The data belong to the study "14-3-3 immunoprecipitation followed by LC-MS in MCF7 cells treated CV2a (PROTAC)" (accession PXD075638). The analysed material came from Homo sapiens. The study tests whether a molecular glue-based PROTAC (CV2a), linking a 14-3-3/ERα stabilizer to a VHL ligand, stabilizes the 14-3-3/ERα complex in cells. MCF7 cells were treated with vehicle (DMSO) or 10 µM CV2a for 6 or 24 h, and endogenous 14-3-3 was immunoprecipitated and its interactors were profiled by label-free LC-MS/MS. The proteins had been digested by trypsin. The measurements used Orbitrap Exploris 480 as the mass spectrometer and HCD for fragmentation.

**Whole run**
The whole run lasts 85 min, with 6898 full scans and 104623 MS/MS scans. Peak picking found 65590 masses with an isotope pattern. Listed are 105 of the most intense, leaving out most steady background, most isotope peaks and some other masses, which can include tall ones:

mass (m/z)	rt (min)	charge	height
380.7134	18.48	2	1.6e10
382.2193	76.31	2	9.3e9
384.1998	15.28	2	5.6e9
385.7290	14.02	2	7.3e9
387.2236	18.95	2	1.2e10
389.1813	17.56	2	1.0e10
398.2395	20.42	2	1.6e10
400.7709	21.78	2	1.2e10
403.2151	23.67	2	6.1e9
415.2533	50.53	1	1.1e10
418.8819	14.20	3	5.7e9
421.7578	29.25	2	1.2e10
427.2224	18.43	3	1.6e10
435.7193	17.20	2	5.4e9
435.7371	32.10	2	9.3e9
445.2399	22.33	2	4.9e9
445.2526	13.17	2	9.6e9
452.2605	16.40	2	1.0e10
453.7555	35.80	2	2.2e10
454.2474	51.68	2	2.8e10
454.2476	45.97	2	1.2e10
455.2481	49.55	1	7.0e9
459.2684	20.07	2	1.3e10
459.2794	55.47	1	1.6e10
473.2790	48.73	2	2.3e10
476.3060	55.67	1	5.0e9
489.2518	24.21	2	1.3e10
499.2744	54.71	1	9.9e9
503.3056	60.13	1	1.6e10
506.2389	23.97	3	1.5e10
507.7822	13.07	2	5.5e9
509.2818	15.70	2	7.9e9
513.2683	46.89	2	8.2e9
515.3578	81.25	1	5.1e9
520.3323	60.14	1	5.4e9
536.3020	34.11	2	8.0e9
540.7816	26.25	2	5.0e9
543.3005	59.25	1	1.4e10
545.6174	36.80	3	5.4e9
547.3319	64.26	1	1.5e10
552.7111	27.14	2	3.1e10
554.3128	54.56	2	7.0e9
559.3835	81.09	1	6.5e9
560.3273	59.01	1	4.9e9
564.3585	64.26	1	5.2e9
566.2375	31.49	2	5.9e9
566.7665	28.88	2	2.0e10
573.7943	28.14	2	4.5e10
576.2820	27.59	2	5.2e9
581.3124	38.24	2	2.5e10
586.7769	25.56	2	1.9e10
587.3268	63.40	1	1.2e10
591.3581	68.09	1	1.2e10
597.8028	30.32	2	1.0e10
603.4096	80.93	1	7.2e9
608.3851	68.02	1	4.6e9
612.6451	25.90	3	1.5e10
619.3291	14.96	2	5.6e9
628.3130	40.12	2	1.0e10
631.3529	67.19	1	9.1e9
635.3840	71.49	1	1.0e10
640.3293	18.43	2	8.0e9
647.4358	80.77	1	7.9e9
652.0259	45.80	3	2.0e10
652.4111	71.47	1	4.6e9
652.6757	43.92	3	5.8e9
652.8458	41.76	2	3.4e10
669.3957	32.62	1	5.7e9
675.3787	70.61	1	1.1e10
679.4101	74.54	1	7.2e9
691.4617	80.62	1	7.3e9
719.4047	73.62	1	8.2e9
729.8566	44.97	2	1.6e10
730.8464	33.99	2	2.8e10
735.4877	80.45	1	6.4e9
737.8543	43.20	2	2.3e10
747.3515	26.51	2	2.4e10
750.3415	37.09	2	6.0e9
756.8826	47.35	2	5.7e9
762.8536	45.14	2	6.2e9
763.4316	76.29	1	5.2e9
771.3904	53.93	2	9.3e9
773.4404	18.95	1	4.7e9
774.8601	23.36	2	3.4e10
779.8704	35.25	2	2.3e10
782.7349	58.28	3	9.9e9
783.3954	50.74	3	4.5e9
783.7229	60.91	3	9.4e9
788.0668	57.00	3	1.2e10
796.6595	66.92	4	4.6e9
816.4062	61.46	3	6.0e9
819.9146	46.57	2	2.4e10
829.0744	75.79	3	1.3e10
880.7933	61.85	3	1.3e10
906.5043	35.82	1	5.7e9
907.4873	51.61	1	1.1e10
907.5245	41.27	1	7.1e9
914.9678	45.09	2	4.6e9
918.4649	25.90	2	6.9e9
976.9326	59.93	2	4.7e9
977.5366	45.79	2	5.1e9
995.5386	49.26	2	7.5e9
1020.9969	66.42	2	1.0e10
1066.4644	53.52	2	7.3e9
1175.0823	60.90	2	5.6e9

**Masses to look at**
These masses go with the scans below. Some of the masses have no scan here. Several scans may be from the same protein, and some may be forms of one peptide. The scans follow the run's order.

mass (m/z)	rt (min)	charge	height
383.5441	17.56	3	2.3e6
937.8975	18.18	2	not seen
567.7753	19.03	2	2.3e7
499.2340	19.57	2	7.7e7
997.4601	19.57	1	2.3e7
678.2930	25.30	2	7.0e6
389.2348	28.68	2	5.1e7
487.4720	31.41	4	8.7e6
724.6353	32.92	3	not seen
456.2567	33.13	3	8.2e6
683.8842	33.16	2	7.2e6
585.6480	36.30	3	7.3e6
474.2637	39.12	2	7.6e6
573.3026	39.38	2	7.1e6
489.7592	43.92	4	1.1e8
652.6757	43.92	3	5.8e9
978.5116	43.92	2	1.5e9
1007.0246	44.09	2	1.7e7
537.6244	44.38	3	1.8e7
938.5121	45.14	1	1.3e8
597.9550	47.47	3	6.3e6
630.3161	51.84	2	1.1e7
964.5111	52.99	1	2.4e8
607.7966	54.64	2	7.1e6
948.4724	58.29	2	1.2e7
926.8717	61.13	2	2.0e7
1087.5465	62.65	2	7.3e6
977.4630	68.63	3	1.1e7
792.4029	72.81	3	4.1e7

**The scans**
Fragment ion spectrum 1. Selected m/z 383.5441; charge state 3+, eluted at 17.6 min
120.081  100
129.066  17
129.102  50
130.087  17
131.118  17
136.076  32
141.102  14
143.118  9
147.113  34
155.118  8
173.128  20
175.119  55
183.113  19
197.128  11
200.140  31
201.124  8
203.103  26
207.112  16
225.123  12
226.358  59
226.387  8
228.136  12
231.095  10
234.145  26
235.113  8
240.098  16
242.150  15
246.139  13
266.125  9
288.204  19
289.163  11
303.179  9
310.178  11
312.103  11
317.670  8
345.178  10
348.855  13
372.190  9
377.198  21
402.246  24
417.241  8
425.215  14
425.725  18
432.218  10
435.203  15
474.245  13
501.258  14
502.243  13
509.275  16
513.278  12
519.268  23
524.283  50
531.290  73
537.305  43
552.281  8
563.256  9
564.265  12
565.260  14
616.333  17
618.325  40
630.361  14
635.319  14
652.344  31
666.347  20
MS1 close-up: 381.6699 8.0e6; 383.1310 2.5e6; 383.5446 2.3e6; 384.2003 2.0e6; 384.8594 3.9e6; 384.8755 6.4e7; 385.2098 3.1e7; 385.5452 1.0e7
Peptide call: QHGPVVELNR (prob. 99%)
Annotated peaks: y1 (175.12); b2 (266.13); y2 (289.16); y3 (402.25); b5-H2O (501.26); b5-NH3 (502.24); y4-H2O (513.28); b5 (519.27); y4 (531.29); y5 (630.36)

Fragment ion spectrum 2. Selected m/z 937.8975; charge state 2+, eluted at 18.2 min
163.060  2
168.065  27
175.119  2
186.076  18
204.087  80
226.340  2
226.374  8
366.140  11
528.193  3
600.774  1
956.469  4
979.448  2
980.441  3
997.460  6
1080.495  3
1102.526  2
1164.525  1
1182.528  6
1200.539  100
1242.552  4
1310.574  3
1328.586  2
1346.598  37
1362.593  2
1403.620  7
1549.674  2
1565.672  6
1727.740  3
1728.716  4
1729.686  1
Peptide call: no reliable match

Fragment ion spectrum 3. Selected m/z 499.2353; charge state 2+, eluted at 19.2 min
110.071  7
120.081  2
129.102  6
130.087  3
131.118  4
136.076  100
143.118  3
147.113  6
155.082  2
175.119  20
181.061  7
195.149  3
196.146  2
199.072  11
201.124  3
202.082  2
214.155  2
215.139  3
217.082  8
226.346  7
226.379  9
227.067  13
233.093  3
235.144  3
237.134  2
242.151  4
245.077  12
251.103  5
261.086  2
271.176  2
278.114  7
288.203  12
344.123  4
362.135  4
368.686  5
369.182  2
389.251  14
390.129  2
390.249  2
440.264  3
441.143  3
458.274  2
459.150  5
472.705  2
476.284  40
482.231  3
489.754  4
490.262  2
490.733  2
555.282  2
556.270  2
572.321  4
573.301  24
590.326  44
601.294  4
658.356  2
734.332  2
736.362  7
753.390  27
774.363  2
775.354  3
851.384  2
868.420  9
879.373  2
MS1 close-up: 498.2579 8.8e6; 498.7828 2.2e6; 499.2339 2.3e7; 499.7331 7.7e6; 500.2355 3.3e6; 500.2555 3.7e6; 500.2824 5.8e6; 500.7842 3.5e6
Peptide call: EDYNSTLR (prob. 98%)
Annotated peaks: imm. Y (136.08); y1 (175.12); internal NS (202.08); internal TL (215.14); a2 (217.08); b2-H2O (227.07); b2 (245.08); y2-NH3 (271.18); internal YN (278.11); y2 (288.20); y6-NH3^2+ (368.69); y3 (389.25); b3-H2O (390.13); y4-H2O (458.27); y4 (476.28); y5-H2O (572.32); y5-NH3 (573.30); y5 (590.33); y6-NH3 (736.36); y6 (753.39); y7-NH3 (851.38); y7 (868.42)

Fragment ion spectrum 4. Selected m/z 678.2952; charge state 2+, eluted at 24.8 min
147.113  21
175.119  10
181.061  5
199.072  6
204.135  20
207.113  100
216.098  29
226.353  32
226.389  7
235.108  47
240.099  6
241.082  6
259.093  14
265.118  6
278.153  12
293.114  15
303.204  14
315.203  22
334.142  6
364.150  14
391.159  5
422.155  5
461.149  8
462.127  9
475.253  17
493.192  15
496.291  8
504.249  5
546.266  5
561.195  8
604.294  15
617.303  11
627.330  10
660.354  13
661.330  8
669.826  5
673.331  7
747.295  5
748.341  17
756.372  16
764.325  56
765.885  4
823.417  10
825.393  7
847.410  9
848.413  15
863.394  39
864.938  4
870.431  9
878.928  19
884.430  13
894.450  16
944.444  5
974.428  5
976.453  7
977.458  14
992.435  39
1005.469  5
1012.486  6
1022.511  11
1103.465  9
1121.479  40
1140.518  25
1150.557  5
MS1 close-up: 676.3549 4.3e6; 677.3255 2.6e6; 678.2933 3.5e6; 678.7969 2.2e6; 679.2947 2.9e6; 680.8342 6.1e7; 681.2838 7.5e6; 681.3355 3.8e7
Peptide call: AYEEVC[Carbamidomethyl]EGDVGK (prob. 99%)
Annotated peaks: y1 (147.11); y2 (204.14); a2 (207.11); b2 (235.11); internal EE-H2O (241.08); internal EE (259.09); internal YE-CO (265.12); internal YE (293.11); y3 (303.20); b3 (364.15); internal YEE (422.16); internal C[Carbamidomethyl]EGD (462.13); y5 (475.25); b4 (493.19); y6 (604.29); y7-NH3 (747.30); y7 (764.33); y8 (863.39); y9-H2O (974.43); y9 (992.44); y10-H2O (1103.47); y10 (1121.48)
Further peaks fit a co-eluting peptide: SQYEVMAEQNR/2 at m/z 677.81, with y1 (175.12); b2 (216.10); y4 (546.27); y5 (617.30); y6 (748.34); y7 (847.41); y8 (976.45)

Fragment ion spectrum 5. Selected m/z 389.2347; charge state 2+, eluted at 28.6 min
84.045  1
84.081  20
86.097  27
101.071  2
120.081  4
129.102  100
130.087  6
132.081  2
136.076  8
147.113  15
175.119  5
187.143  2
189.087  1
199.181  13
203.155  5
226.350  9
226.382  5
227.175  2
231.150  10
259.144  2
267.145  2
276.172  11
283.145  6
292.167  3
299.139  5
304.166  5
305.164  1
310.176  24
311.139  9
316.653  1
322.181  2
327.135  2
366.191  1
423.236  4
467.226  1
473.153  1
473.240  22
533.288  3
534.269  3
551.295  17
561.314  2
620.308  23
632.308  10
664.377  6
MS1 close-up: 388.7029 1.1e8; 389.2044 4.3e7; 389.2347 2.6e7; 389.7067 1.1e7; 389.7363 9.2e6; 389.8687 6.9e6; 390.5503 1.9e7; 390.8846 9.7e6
Peptide call: no peptide assigned

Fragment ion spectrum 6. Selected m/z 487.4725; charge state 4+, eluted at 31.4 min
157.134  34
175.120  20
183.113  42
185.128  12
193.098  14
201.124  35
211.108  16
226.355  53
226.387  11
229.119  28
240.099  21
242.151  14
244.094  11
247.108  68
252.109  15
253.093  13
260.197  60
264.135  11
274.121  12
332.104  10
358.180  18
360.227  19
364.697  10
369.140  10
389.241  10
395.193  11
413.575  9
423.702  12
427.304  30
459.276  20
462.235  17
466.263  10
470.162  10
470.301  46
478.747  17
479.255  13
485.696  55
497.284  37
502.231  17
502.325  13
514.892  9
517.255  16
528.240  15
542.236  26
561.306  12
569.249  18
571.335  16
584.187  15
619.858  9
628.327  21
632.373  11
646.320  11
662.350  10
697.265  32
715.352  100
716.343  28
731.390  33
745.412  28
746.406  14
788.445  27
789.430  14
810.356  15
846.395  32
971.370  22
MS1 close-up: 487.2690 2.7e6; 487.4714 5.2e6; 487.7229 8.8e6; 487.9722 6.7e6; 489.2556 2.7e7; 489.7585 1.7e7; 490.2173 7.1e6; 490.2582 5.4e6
Peptide call: QYLDHC[Carbamidomethyl]GNLMSMHNVK (prob. 90%)
Annotated peaks: a2 (264.14); b2-H2O (274.12); internal C[Carbamidomethyl]GN (332.10); y6^2+ (358.18); y3 (360.23); y7^2+ (423.70); b8-H2O^2+ (485.70); y4 (497.28); b4-H2O (502.23); y13^3+ (514.89); b9-H2O^2+ (542.24); y5 (628.33); y6 (715.35); y7 (846.40); b8-NH3 (971.37)

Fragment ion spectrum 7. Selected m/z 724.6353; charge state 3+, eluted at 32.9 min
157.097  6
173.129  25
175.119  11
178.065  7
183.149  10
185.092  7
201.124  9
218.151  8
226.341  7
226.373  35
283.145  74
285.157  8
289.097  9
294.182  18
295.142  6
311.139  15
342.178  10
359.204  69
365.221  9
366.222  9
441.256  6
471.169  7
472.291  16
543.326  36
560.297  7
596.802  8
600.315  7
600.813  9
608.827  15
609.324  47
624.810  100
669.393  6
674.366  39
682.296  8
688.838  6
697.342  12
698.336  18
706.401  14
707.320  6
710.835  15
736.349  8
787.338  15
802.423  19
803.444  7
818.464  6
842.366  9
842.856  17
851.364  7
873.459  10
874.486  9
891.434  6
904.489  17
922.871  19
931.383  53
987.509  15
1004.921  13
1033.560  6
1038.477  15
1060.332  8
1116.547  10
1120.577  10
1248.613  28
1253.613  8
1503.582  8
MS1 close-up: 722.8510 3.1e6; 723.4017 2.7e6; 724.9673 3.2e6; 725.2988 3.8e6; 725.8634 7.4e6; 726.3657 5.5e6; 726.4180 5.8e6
Peptide call: YFC[Carbamidomethyl]QC[Carbamidomethyl]C[Carbamidomethyl]HENAQMAIPSR (prob. 99%)
Annotated peaks: internal PS-CO (157.10); y1 (175.12); internal PS (185.09); a2 (283.15); internal C[Carbamidomethyl]Q (289.10); b2 (311.14); y3-NH3 (342.18); y3 (359.20); b3 (471.17); y4 (472.29); y5 (543.33); y6 (674.37); y12^2+ (707.32); y13^2+ (787.34); y7 (802.42); y14-H2O^2+ (842.37); y14-NH3^2+ (842.86); y14^2+ (851.36); y8 (873.46); y15-NH3^2+ (922.87); y15^2+ (931.38); y9 (987.51); y16^2+ (1004.92); y10 (1116.55); y11 (1253.61)

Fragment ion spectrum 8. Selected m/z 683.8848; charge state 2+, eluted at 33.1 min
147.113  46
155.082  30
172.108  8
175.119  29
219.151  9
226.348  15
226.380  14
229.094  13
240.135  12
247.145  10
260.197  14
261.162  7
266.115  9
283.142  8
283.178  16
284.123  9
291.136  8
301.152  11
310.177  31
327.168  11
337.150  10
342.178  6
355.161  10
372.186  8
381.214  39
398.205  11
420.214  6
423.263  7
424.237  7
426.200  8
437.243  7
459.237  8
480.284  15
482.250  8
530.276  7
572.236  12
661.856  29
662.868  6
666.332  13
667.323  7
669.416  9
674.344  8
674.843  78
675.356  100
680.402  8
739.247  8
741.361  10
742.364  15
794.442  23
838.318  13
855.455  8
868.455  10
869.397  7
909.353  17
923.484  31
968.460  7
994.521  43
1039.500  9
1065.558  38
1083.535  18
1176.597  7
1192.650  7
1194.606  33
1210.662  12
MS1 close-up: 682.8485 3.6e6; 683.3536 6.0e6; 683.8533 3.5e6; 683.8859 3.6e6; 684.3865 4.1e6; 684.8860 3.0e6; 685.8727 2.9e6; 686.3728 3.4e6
Peptide call: RNENLQLGPLGR (prob. 85%) / something unlisted (prob. 15%)
Annotated peaks: y1 (175.12); prec-NH3^2+ (675.36); b7 (868.46); b11 (1192.65); y11 (1210.66)

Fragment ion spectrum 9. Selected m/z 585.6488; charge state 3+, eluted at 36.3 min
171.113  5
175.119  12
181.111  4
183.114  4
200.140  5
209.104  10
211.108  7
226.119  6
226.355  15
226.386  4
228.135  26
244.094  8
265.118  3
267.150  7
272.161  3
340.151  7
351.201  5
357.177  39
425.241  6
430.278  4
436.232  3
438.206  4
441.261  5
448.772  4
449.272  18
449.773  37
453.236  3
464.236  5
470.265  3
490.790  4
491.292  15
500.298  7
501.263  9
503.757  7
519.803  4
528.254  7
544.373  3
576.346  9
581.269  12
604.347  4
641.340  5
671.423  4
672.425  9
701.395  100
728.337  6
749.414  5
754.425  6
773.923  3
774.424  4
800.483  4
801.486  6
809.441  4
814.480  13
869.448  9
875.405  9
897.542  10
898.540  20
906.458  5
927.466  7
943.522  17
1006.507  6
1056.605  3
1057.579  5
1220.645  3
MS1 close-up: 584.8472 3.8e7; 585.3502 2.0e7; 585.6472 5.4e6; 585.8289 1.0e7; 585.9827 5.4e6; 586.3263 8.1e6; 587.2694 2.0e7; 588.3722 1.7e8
Peptide call: HANIVTLHDLIHTDR (prob. 90%)
Annotated peaks: y1 (175.12); a2 (181.11); b2 (209.10); b4 (436.23); b9^2+ (501.26); y8^2+ (503.76); y4 (528.25); y5 (641.34); y6 (754.43); y13^2+ (773.92); y13^2+ M+1 (774.42); y14^2+ (809.44); y7 (869.45); y8 (1006.51); y10 (1220.65)

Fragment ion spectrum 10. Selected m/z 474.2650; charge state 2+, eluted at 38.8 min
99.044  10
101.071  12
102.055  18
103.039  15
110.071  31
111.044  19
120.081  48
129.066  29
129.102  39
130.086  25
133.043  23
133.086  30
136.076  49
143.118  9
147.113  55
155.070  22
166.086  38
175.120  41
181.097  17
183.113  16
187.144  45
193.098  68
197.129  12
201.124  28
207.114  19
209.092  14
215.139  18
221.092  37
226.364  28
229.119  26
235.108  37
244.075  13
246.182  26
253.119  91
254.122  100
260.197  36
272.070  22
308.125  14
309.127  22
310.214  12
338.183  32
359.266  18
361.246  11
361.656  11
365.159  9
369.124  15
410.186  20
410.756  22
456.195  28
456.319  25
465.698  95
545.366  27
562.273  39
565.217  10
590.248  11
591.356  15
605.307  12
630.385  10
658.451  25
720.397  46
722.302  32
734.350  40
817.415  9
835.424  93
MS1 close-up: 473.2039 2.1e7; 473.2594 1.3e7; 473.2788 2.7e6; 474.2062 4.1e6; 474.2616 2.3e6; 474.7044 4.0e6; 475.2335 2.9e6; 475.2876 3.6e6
Peptide call: EC[Carbamidomethyl]LSVLVK (prob. 90%)
Annotated peaks: a1 (102.06); y1-H2O (129.10); y1-NH3 (130.09); imm. C(cam) (133.04); y1 (147.11); y2 (246.18); b2-H2O (272.07); y3 (359.27); y5 (545.37); y6 (658.45)

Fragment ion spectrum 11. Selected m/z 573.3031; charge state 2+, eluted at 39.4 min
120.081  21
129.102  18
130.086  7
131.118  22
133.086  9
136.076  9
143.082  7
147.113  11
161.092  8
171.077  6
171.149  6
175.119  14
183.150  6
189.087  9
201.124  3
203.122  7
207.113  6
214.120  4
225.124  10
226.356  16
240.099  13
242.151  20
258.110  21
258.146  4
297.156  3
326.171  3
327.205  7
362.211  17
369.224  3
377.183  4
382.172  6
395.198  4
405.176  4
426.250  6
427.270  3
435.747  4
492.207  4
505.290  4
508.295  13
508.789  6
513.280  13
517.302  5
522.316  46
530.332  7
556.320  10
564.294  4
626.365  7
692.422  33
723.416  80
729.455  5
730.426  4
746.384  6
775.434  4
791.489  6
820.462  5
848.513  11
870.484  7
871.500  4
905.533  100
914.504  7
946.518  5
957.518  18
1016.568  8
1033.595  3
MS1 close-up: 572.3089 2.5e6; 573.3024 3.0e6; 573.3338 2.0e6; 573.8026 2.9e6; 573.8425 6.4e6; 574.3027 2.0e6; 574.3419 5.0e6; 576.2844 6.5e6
Peptide call: STSFPLSGPPR (prob. 99%)
Annotated peaks: imm. F (120.08); a2 (161.09); b2-H2O (171.08); y1 (175.12); b2 (189.09); b3-H2O (258.11); internal LSG (258.15); y7^2+ (362.21); y3 (369.22); b4-H2O (405.18); y4 (426.25); y8^2+ (435.75); y5 (513.28); prec-H2O^2+ (564.29); y6 (626.37); y7 (723.42); y8 (870.48); y9 (957.52)

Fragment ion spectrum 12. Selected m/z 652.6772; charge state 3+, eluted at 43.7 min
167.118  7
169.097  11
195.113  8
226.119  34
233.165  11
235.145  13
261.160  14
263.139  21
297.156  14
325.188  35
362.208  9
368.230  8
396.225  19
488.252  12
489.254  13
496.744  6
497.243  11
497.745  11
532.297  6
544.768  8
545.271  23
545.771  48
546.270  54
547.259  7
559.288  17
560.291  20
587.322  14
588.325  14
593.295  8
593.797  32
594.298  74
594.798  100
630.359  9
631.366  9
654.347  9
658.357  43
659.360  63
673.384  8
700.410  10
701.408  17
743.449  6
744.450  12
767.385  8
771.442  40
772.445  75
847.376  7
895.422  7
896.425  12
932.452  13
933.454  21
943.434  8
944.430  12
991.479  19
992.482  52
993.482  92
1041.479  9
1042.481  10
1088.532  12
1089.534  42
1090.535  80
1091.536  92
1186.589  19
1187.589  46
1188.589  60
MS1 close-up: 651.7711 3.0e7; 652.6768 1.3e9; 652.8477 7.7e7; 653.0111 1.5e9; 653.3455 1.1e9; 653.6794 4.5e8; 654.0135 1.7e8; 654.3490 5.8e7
Peptide call: APQVYVLPPPEEEMTKK (prob. 90%)
Annotated peaks: b2 (169.10); b3 (297.16); a4 (368.23); b4 (396.23); y9^2+ (544.77); b5 (559.29); y10^2+ (593.30); a6 (630.36); b6 (658.36); a7 (743.45); b7 (771.44); y8 (991.48); y9 (1088.53)

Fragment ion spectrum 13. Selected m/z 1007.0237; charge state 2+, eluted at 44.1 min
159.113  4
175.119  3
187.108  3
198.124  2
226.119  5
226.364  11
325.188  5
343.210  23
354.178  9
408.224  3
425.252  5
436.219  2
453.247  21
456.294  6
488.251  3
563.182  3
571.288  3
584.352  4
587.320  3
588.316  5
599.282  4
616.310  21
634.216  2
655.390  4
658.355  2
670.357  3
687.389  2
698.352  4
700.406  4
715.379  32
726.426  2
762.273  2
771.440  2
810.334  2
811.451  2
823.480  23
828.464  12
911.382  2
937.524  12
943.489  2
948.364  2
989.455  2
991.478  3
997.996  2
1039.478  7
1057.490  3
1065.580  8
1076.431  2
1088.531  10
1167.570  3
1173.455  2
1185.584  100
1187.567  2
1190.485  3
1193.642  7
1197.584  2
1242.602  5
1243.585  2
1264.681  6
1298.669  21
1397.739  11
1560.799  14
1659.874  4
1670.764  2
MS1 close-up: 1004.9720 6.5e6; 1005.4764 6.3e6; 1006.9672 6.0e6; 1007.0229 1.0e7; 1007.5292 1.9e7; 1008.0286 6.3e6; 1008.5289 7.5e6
Compared with scan 12, the neutral mass is about 57.02 Da heavier. The peaks in common include that scan's y8 and y9. Moved by the same mass: that scan's b2 to 226.12, b3 to 354.18, b4 to 453.25, b5 to 616.31, b6 to 715.38.
Peptide call: [Carbamidomethyl]-APQVYVLPPPEEEMTKK (prob. 60%) / something unlisted (prob. 40%)
Annotated peaks: a2 (198.12); b2 (226.12); internal PQV (325.19); b3 (354.18); a4 (425.25); b4-NH3 (436.22); b4 (453.25); internal PQVY (488.25); internal PQVYV (587.32); a5 (588.32); b5-NH3 (599.28); b5 (616.31); b6-NH3 (698.35); internal PQVYVL (700.41); b6 (715.38); b7 (828.46); y8 (991.48); y9 (1088.53); y10-H2O (1167.57); y10 (1185.58); y11 (1298.67); y12 (1397.74); y13 (1560.80); y14 (1659.87)

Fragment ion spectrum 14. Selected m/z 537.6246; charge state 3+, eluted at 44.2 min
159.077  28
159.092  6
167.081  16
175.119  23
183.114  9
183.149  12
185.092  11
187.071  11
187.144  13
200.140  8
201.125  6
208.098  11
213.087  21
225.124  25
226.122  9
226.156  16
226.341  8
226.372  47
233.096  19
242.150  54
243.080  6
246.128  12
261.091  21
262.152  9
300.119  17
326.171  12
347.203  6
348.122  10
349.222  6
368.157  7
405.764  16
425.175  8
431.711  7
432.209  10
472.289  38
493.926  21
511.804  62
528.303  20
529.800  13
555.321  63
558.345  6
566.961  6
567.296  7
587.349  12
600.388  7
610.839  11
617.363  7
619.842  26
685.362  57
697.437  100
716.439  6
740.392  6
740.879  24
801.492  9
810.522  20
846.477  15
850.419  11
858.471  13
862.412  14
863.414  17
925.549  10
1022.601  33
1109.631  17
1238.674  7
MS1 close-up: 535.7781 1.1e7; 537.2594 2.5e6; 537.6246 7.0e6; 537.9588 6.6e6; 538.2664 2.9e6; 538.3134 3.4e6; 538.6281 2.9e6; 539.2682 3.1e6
Peptide call: LQMESPDLPKPLSR (prob. 99%)
Annotated peaks: internal SP-H2O (167.08); y1 (175.12); internal LS-H2O (183.11); internal SP (185.09); internal LS (201.13); internal PD (213.09); b2-NH3 (225.12); internal PK (226.16); internal ME-CO (233.10); b2 (242.15); internal ME-H2O (243.08); internal ME (261.09); y2 (262.15); internal SPD (300.12); internal PDL (326.17); internal MES (348.12); y6^2+ (349.22); y7^2+ (405.76); y4 (472.29); y9^2+ (511.80); y10^2+ (555.32); y5 (600.39); y11-H2O^2+ (610.84); y11^2+ (619.84); y12^2+ (685.36); y6 (697.44); y13-H2O^2+ (740.39); y13-NH3^2+ (740.88); y7 (810.52); y8 (925.55); y9 (1022.60); y10 (1109.63); y11 (1238.67)

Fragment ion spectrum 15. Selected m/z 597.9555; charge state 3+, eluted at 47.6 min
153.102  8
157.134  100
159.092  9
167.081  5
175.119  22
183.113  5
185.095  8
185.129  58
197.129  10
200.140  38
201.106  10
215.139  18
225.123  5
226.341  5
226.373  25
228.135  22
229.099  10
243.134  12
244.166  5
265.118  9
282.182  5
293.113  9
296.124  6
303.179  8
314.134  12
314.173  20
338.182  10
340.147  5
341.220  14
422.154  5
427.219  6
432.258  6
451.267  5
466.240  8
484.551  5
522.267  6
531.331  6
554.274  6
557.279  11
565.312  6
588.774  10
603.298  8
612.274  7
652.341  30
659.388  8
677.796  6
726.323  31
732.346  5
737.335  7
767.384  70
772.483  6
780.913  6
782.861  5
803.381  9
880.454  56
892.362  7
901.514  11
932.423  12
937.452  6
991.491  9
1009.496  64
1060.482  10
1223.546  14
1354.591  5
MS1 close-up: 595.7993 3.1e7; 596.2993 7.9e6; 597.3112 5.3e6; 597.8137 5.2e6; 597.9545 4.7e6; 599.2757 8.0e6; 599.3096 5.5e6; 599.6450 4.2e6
Peptide call: NLLPMYQEAEHGSFR (prob. 99%)
Annotated peaks: y1 (175.12); a2 (200.14); b2 (228.14); b3 (341.22); y4 (466.24); y12^3+ (484.55); y5 (603.30); y10^2+ (612.27); y11^2+ (677.80); y12^2+ (726.32); y6 (732.35); y13^2+ (782.86); y7 (803.38); y8 (932.42); y9 (1060.48); y10 (1223.55); y11 (1354.59)

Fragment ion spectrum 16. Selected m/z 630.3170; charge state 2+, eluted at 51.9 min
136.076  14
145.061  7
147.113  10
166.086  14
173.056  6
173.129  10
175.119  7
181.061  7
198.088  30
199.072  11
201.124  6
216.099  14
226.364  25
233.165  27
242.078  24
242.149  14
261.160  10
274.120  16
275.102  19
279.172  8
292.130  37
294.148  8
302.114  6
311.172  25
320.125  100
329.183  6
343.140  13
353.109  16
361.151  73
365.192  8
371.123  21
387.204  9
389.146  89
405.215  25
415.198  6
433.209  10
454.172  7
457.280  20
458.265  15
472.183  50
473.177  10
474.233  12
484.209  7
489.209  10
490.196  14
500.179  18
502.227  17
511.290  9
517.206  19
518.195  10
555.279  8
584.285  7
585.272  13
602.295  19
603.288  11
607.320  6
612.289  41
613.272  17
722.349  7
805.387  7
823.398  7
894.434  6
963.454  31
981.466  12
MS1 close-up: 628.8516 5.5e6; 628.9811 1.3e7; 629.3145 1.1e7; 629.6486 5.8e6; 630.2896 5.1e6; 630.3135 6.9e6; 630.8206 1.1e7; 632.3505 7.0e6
Peptide call: VHQLEDTASIF (prob. 90%)
Annotated peaks: y1 (166.09); y2-H2O (261.16); y2 (279.17); b3 (365.19); b5 (607.32); b6 (722.35); b7-H2O (805.39); b7 (823.40); b8 (894.43); b9-H2O (963.45); b9 (981.47)

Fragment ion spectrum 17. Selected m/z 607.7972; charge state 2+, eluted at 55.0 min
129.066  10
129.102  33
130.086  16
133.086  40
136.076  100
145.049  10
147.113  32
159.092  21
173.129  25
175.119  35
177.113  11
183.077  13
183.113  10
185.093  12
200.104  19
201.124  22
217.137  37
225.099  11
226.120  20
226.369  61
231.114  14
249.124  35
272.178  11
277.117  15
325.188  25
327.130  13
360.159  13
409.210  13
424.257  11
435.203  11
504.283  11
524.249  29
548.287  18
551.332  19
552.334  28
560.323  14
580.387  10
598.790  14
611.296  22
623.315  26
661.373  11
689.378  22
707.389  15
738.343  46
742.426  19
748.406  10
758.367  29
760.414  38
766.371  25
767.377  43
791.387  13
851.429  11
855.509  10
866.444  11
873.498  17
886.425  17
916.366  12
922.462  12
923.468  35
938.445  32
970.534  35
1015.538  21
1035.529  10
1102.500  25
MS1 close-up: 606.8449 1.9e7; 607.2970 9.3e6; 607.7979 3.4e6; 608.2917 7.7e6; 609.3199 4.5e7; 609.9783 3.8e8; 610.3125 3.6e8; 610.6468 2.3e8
Peptide call: QTDYWQFVK (prob. 90%)
Annotated peaks: y1-H2O (129.10); y1-NH3 (130.09); imm. Y (136.08); y1 (147.11); imm. W (159.09); b3-H2O (327.13); y4-NH3 (504.28); prec-H2O^2+ (598.79); y5 (707.39)
Further peaks fit a co-eluting peptide: MIDLSGNPVLR/2 at m/z 607.83, with y1 (175.12); b3 (360.16); y7 (742.43); y8 (855.51); y9 (970.53)

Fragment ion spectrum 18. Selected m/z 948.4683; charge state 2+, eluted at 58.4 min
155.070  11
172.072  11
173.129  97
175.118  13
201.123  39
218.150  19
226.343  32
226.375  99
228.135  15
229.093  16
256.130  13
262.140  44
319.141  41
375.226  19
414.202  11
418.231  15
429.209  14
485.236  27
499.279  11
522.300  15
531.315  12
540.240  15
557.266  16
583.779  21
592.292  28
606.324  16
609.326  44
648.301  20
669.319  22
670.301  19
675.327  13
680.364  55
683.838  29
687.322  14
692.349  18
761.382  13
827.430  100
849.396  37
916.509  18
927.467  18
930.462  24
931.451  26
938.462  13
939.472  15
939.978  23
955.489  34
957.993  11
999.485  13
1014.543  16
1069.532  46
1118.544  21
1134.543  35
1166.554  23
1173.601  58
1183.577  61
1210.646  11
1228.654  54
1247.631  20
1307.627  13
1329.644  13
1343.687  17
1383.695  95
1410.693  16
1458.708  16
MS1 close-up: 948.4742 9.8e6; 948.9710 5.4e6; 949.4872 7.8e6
Peptide call: no confident match

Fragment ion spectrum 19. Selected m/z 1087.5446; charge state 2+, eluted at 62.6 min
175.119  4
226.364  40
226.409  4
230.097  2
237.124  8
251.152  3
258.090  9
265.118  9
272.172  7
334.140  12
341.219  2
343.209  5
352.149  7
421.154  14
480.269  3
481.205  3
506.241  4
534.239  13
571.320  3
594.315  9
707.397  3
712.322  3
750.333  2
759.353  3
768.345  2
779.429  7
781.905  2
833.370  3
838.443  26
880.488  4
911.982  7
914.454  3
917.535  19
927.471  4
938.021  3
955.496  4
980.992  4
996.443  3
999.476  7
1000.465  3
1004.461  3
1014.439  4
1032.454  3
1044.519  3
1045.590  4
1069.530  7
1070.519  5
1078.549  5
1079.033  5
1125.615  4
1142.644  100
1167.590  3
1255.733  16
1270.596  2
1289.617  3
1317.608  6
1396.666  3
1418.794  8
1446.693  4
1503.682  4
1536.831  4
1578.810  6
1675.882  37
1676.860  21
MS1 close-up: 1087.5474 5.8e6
Peptide call: TYSFPC[Carbamidomethyl]YLPQPLINHAPR (prob. 99%)
Annotated peaks: y1 (175.12); internal PC[Carbamidomethyl]-CO (230.10); a2 (237.12); internal PC[Carbamidomethyl] (258.09); b2 (265.12); y2 (272.17); b3-H2O (334.14); internal LIN (341.22); y3 (343.21); b3 (352.15); internal PC[Carbamidomethyl]Y (421.15); y4 (480.27); b4-H2O (481.21); internal PC[Carbamidomethyl]YL (534.24); y5 (594.32); y6 (707.40); internal PC[Carbamidomethyl]YLPQ (759.35); y14^2+ (838.44); y15^2+ (911.98); y8 (917.54); y16^2+ (955.50); a8 (1004.46); b8-H2O (1014.44); b8 (1032.45); y9 (1045.59); prec-H2O^2+ (1078.55); prec-NH3^2+ (1079.03); y10-NH3 (1125.62); y10 (1142.64); y11 (1255.73); y12 (1418.79); y13 (1578.81); y14 (1675.88)

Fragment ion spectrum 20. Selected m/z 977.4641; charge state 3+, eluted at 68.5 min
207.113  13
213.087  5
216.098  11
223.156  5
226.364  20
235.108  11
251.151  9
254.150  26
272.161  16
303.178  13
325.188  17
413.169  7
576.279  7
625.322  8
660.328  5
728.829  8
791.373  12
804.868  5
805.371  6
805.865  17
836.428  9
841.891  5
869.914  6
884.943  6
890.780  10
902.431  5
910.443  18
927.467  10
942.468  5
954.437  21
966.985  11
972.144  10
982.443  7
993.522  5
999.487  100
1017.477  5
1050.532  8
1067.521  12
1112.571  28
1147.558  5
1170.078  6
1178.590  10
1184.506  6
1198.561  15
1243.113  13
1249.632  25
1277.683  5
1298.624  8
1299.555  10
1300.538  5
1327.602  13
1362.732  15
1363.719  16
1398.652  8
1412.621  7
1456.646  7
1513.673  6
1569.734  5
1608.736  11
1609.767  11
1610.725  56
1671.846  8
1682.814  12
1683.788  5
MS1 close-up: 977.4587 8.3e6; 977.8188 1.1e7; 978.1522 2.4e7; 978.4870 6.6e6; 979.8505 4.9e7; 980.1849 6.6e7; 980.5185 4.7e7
Peptide call: SFVSSQ[Deamidated]SFSHC[Carbamidomethyl]FLHSTSAEAVAMGLLK picked at isotope +1 (prob. 50%) / QSSSSDTDLSLTPKTGM[Oxidation]GSGSAGKEGGPFK (prob. 10%) / SFVSSQSFSHC[Carbamidomethyl]FLHSTSAEAVAMGLLK picked at isotope +2 (prob. 10%) / something unlisted (prob. 30%)
Annotated peaks for the first candidate: a2 (207.11); b2 (235.11); y13 (1277.68); y24^2+ (1298.62)

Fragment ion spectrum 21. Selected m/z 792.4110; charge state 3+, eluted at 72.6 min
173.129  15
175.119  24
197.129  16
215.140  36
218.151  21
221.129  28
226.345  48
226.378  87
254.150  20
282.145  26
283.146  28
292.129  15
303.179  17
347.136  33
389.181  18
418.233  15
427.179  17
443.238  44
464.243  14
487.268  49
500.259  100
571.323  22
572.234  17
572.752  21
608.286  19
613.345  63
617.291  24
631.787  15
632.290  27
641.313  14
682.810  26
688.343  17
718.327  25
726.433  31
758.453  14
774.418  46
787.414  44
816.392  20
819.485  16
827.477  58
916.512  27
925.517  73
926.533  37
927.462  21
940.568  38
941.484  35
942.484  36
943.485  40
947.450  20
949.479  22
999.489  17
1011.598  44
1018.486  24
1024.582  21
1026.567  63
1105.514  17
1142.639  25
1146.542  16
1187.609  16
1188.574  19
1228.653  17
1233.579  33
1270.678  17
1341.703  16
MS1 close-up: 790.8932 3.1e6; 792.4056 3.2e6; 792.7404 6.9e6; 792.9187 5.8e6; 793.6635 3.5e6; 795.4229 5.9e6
Peptide call: RLEMTGVC[Carbamidomethyl]ASQMALTLLGGPNR (prob. 90%)
Annotated peaks: y1 (175.12); y4 (443.24); y5 (500.26); b11-H2O^2+ (608.29); y6 (613.35); b11^2+ (617.29); b12^2+ (682.81); b6 (688.34); b13^2+ (718.33); y7 (726.43); b7 (787.41); b15-H2O^2+ (816.39); y8 (827.48); y9 (940.57); b8 (947.45); y10 (1011.60); b9 (1018.49); b10 (1105.51); y11 (1142.64); b11 (1233.58)
Further peaks fit a co-eluting peptide: ELDSITPEVLPGWK/2 at m/z 792.42, with y4 (487.27); y8 (925.52); y9 (1026.57); y12 (1341.70)

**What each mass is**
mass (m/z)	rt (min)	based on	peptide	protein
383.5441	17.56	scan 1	QHGPVVELNR	HERC2
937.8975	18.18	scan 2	no label	-
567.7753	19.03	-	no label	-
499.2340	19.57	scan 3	EDYNSTLR	-
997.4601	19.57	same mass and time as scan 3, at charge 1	EDYNSTLR	-
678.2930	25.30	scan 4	AYEEVC[Carbamidomethyl]EGDVGK	HERC2
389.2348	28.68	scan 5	no label	-
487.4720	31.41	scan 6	QYLDHC[Carbamidomethyl]GNLMSMHNVK	CDK18
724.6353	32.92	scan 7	YFC[Carbamidomethyl]QC[Carbamidomethyl]C[Carbamidomethyl]HENAQMAIPSR	RUBCN
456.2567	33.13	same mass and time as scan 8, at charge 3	RNENLQLGPLGR	CDK18
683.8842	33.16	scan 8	RNENLQLGPLGR	CDK18
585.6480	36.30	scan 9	HANIVTLHDLIHTDR	CDK18
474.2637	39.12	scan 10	EC[Carbamidomethyl]LSVLVK	HERC2
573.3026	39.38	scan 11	STSFPLSGPPR	RUBCN
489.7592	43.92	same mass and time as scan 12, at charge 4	APQVYVLPPPEEEMTKK	-
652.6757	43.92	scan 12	APQVYVLPPPEEEMTKK	-
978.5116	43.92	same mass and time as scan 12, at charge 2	APQVYVLPPPEEEMTKK	-
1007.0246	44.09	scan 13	[Carbamidomethyl]-APQVYVLPPPEEEMTKK (uncertain)	-
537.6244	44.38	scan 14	LQMESPDLPKPLSR	CDK18
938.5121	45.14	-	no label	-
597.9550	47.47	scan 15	NLLPMYQEAEHGSFR	RUBCN
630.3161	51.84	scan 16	VHQLEDTASIF	CDK18
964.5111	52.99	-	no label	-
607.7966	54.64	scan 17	QTDYWQFVK	RUBCN
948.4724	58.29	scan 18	no label	-
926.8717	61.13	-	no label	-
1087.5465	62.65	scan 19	TYSFPC[Carbamidomethyl]YLPQPLINHAPR	CDK18
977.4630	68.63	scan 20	SFVSSQ[Deamidated]SFSHC[Carbamidomethyl]FLHSTSAEAVAMGLLK picked at isotope +1 (uncertain)	RUBCN, if the peptide is right
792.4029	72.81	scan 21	RLEMTGVC[Carbamidomethyl]ASQMALTLLGGPNR	EDC3

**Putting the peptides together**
- Scans 1, 4 and 10: 3 peptides of E3 ubiquitin-protein ligase HERC2 (HERC2, O95714). These scans cover residues 114-121, 2582-2593 and 4413-4422 of its 4834 residues.
- Scans 6, 8, 9, 14, 16 and 19: 6 peptides of Cyclin-dependent kinase 18 (CDK18, Q07002). These scans cover residues 41-52, 113-126, 199-213, 228-243, 376-393 and 432-442 of its 474 residues.
- Scans 7, 11, 15 and 17: 4 peptides of Run domain Beclin-1-interacting and cysteine-rich domain-containing protein (RUBCN, Q92622). These scans cover residues 78-86, 246-256, 550-564 and 745-761 of its 972 residues. Scan 20 may belong here too.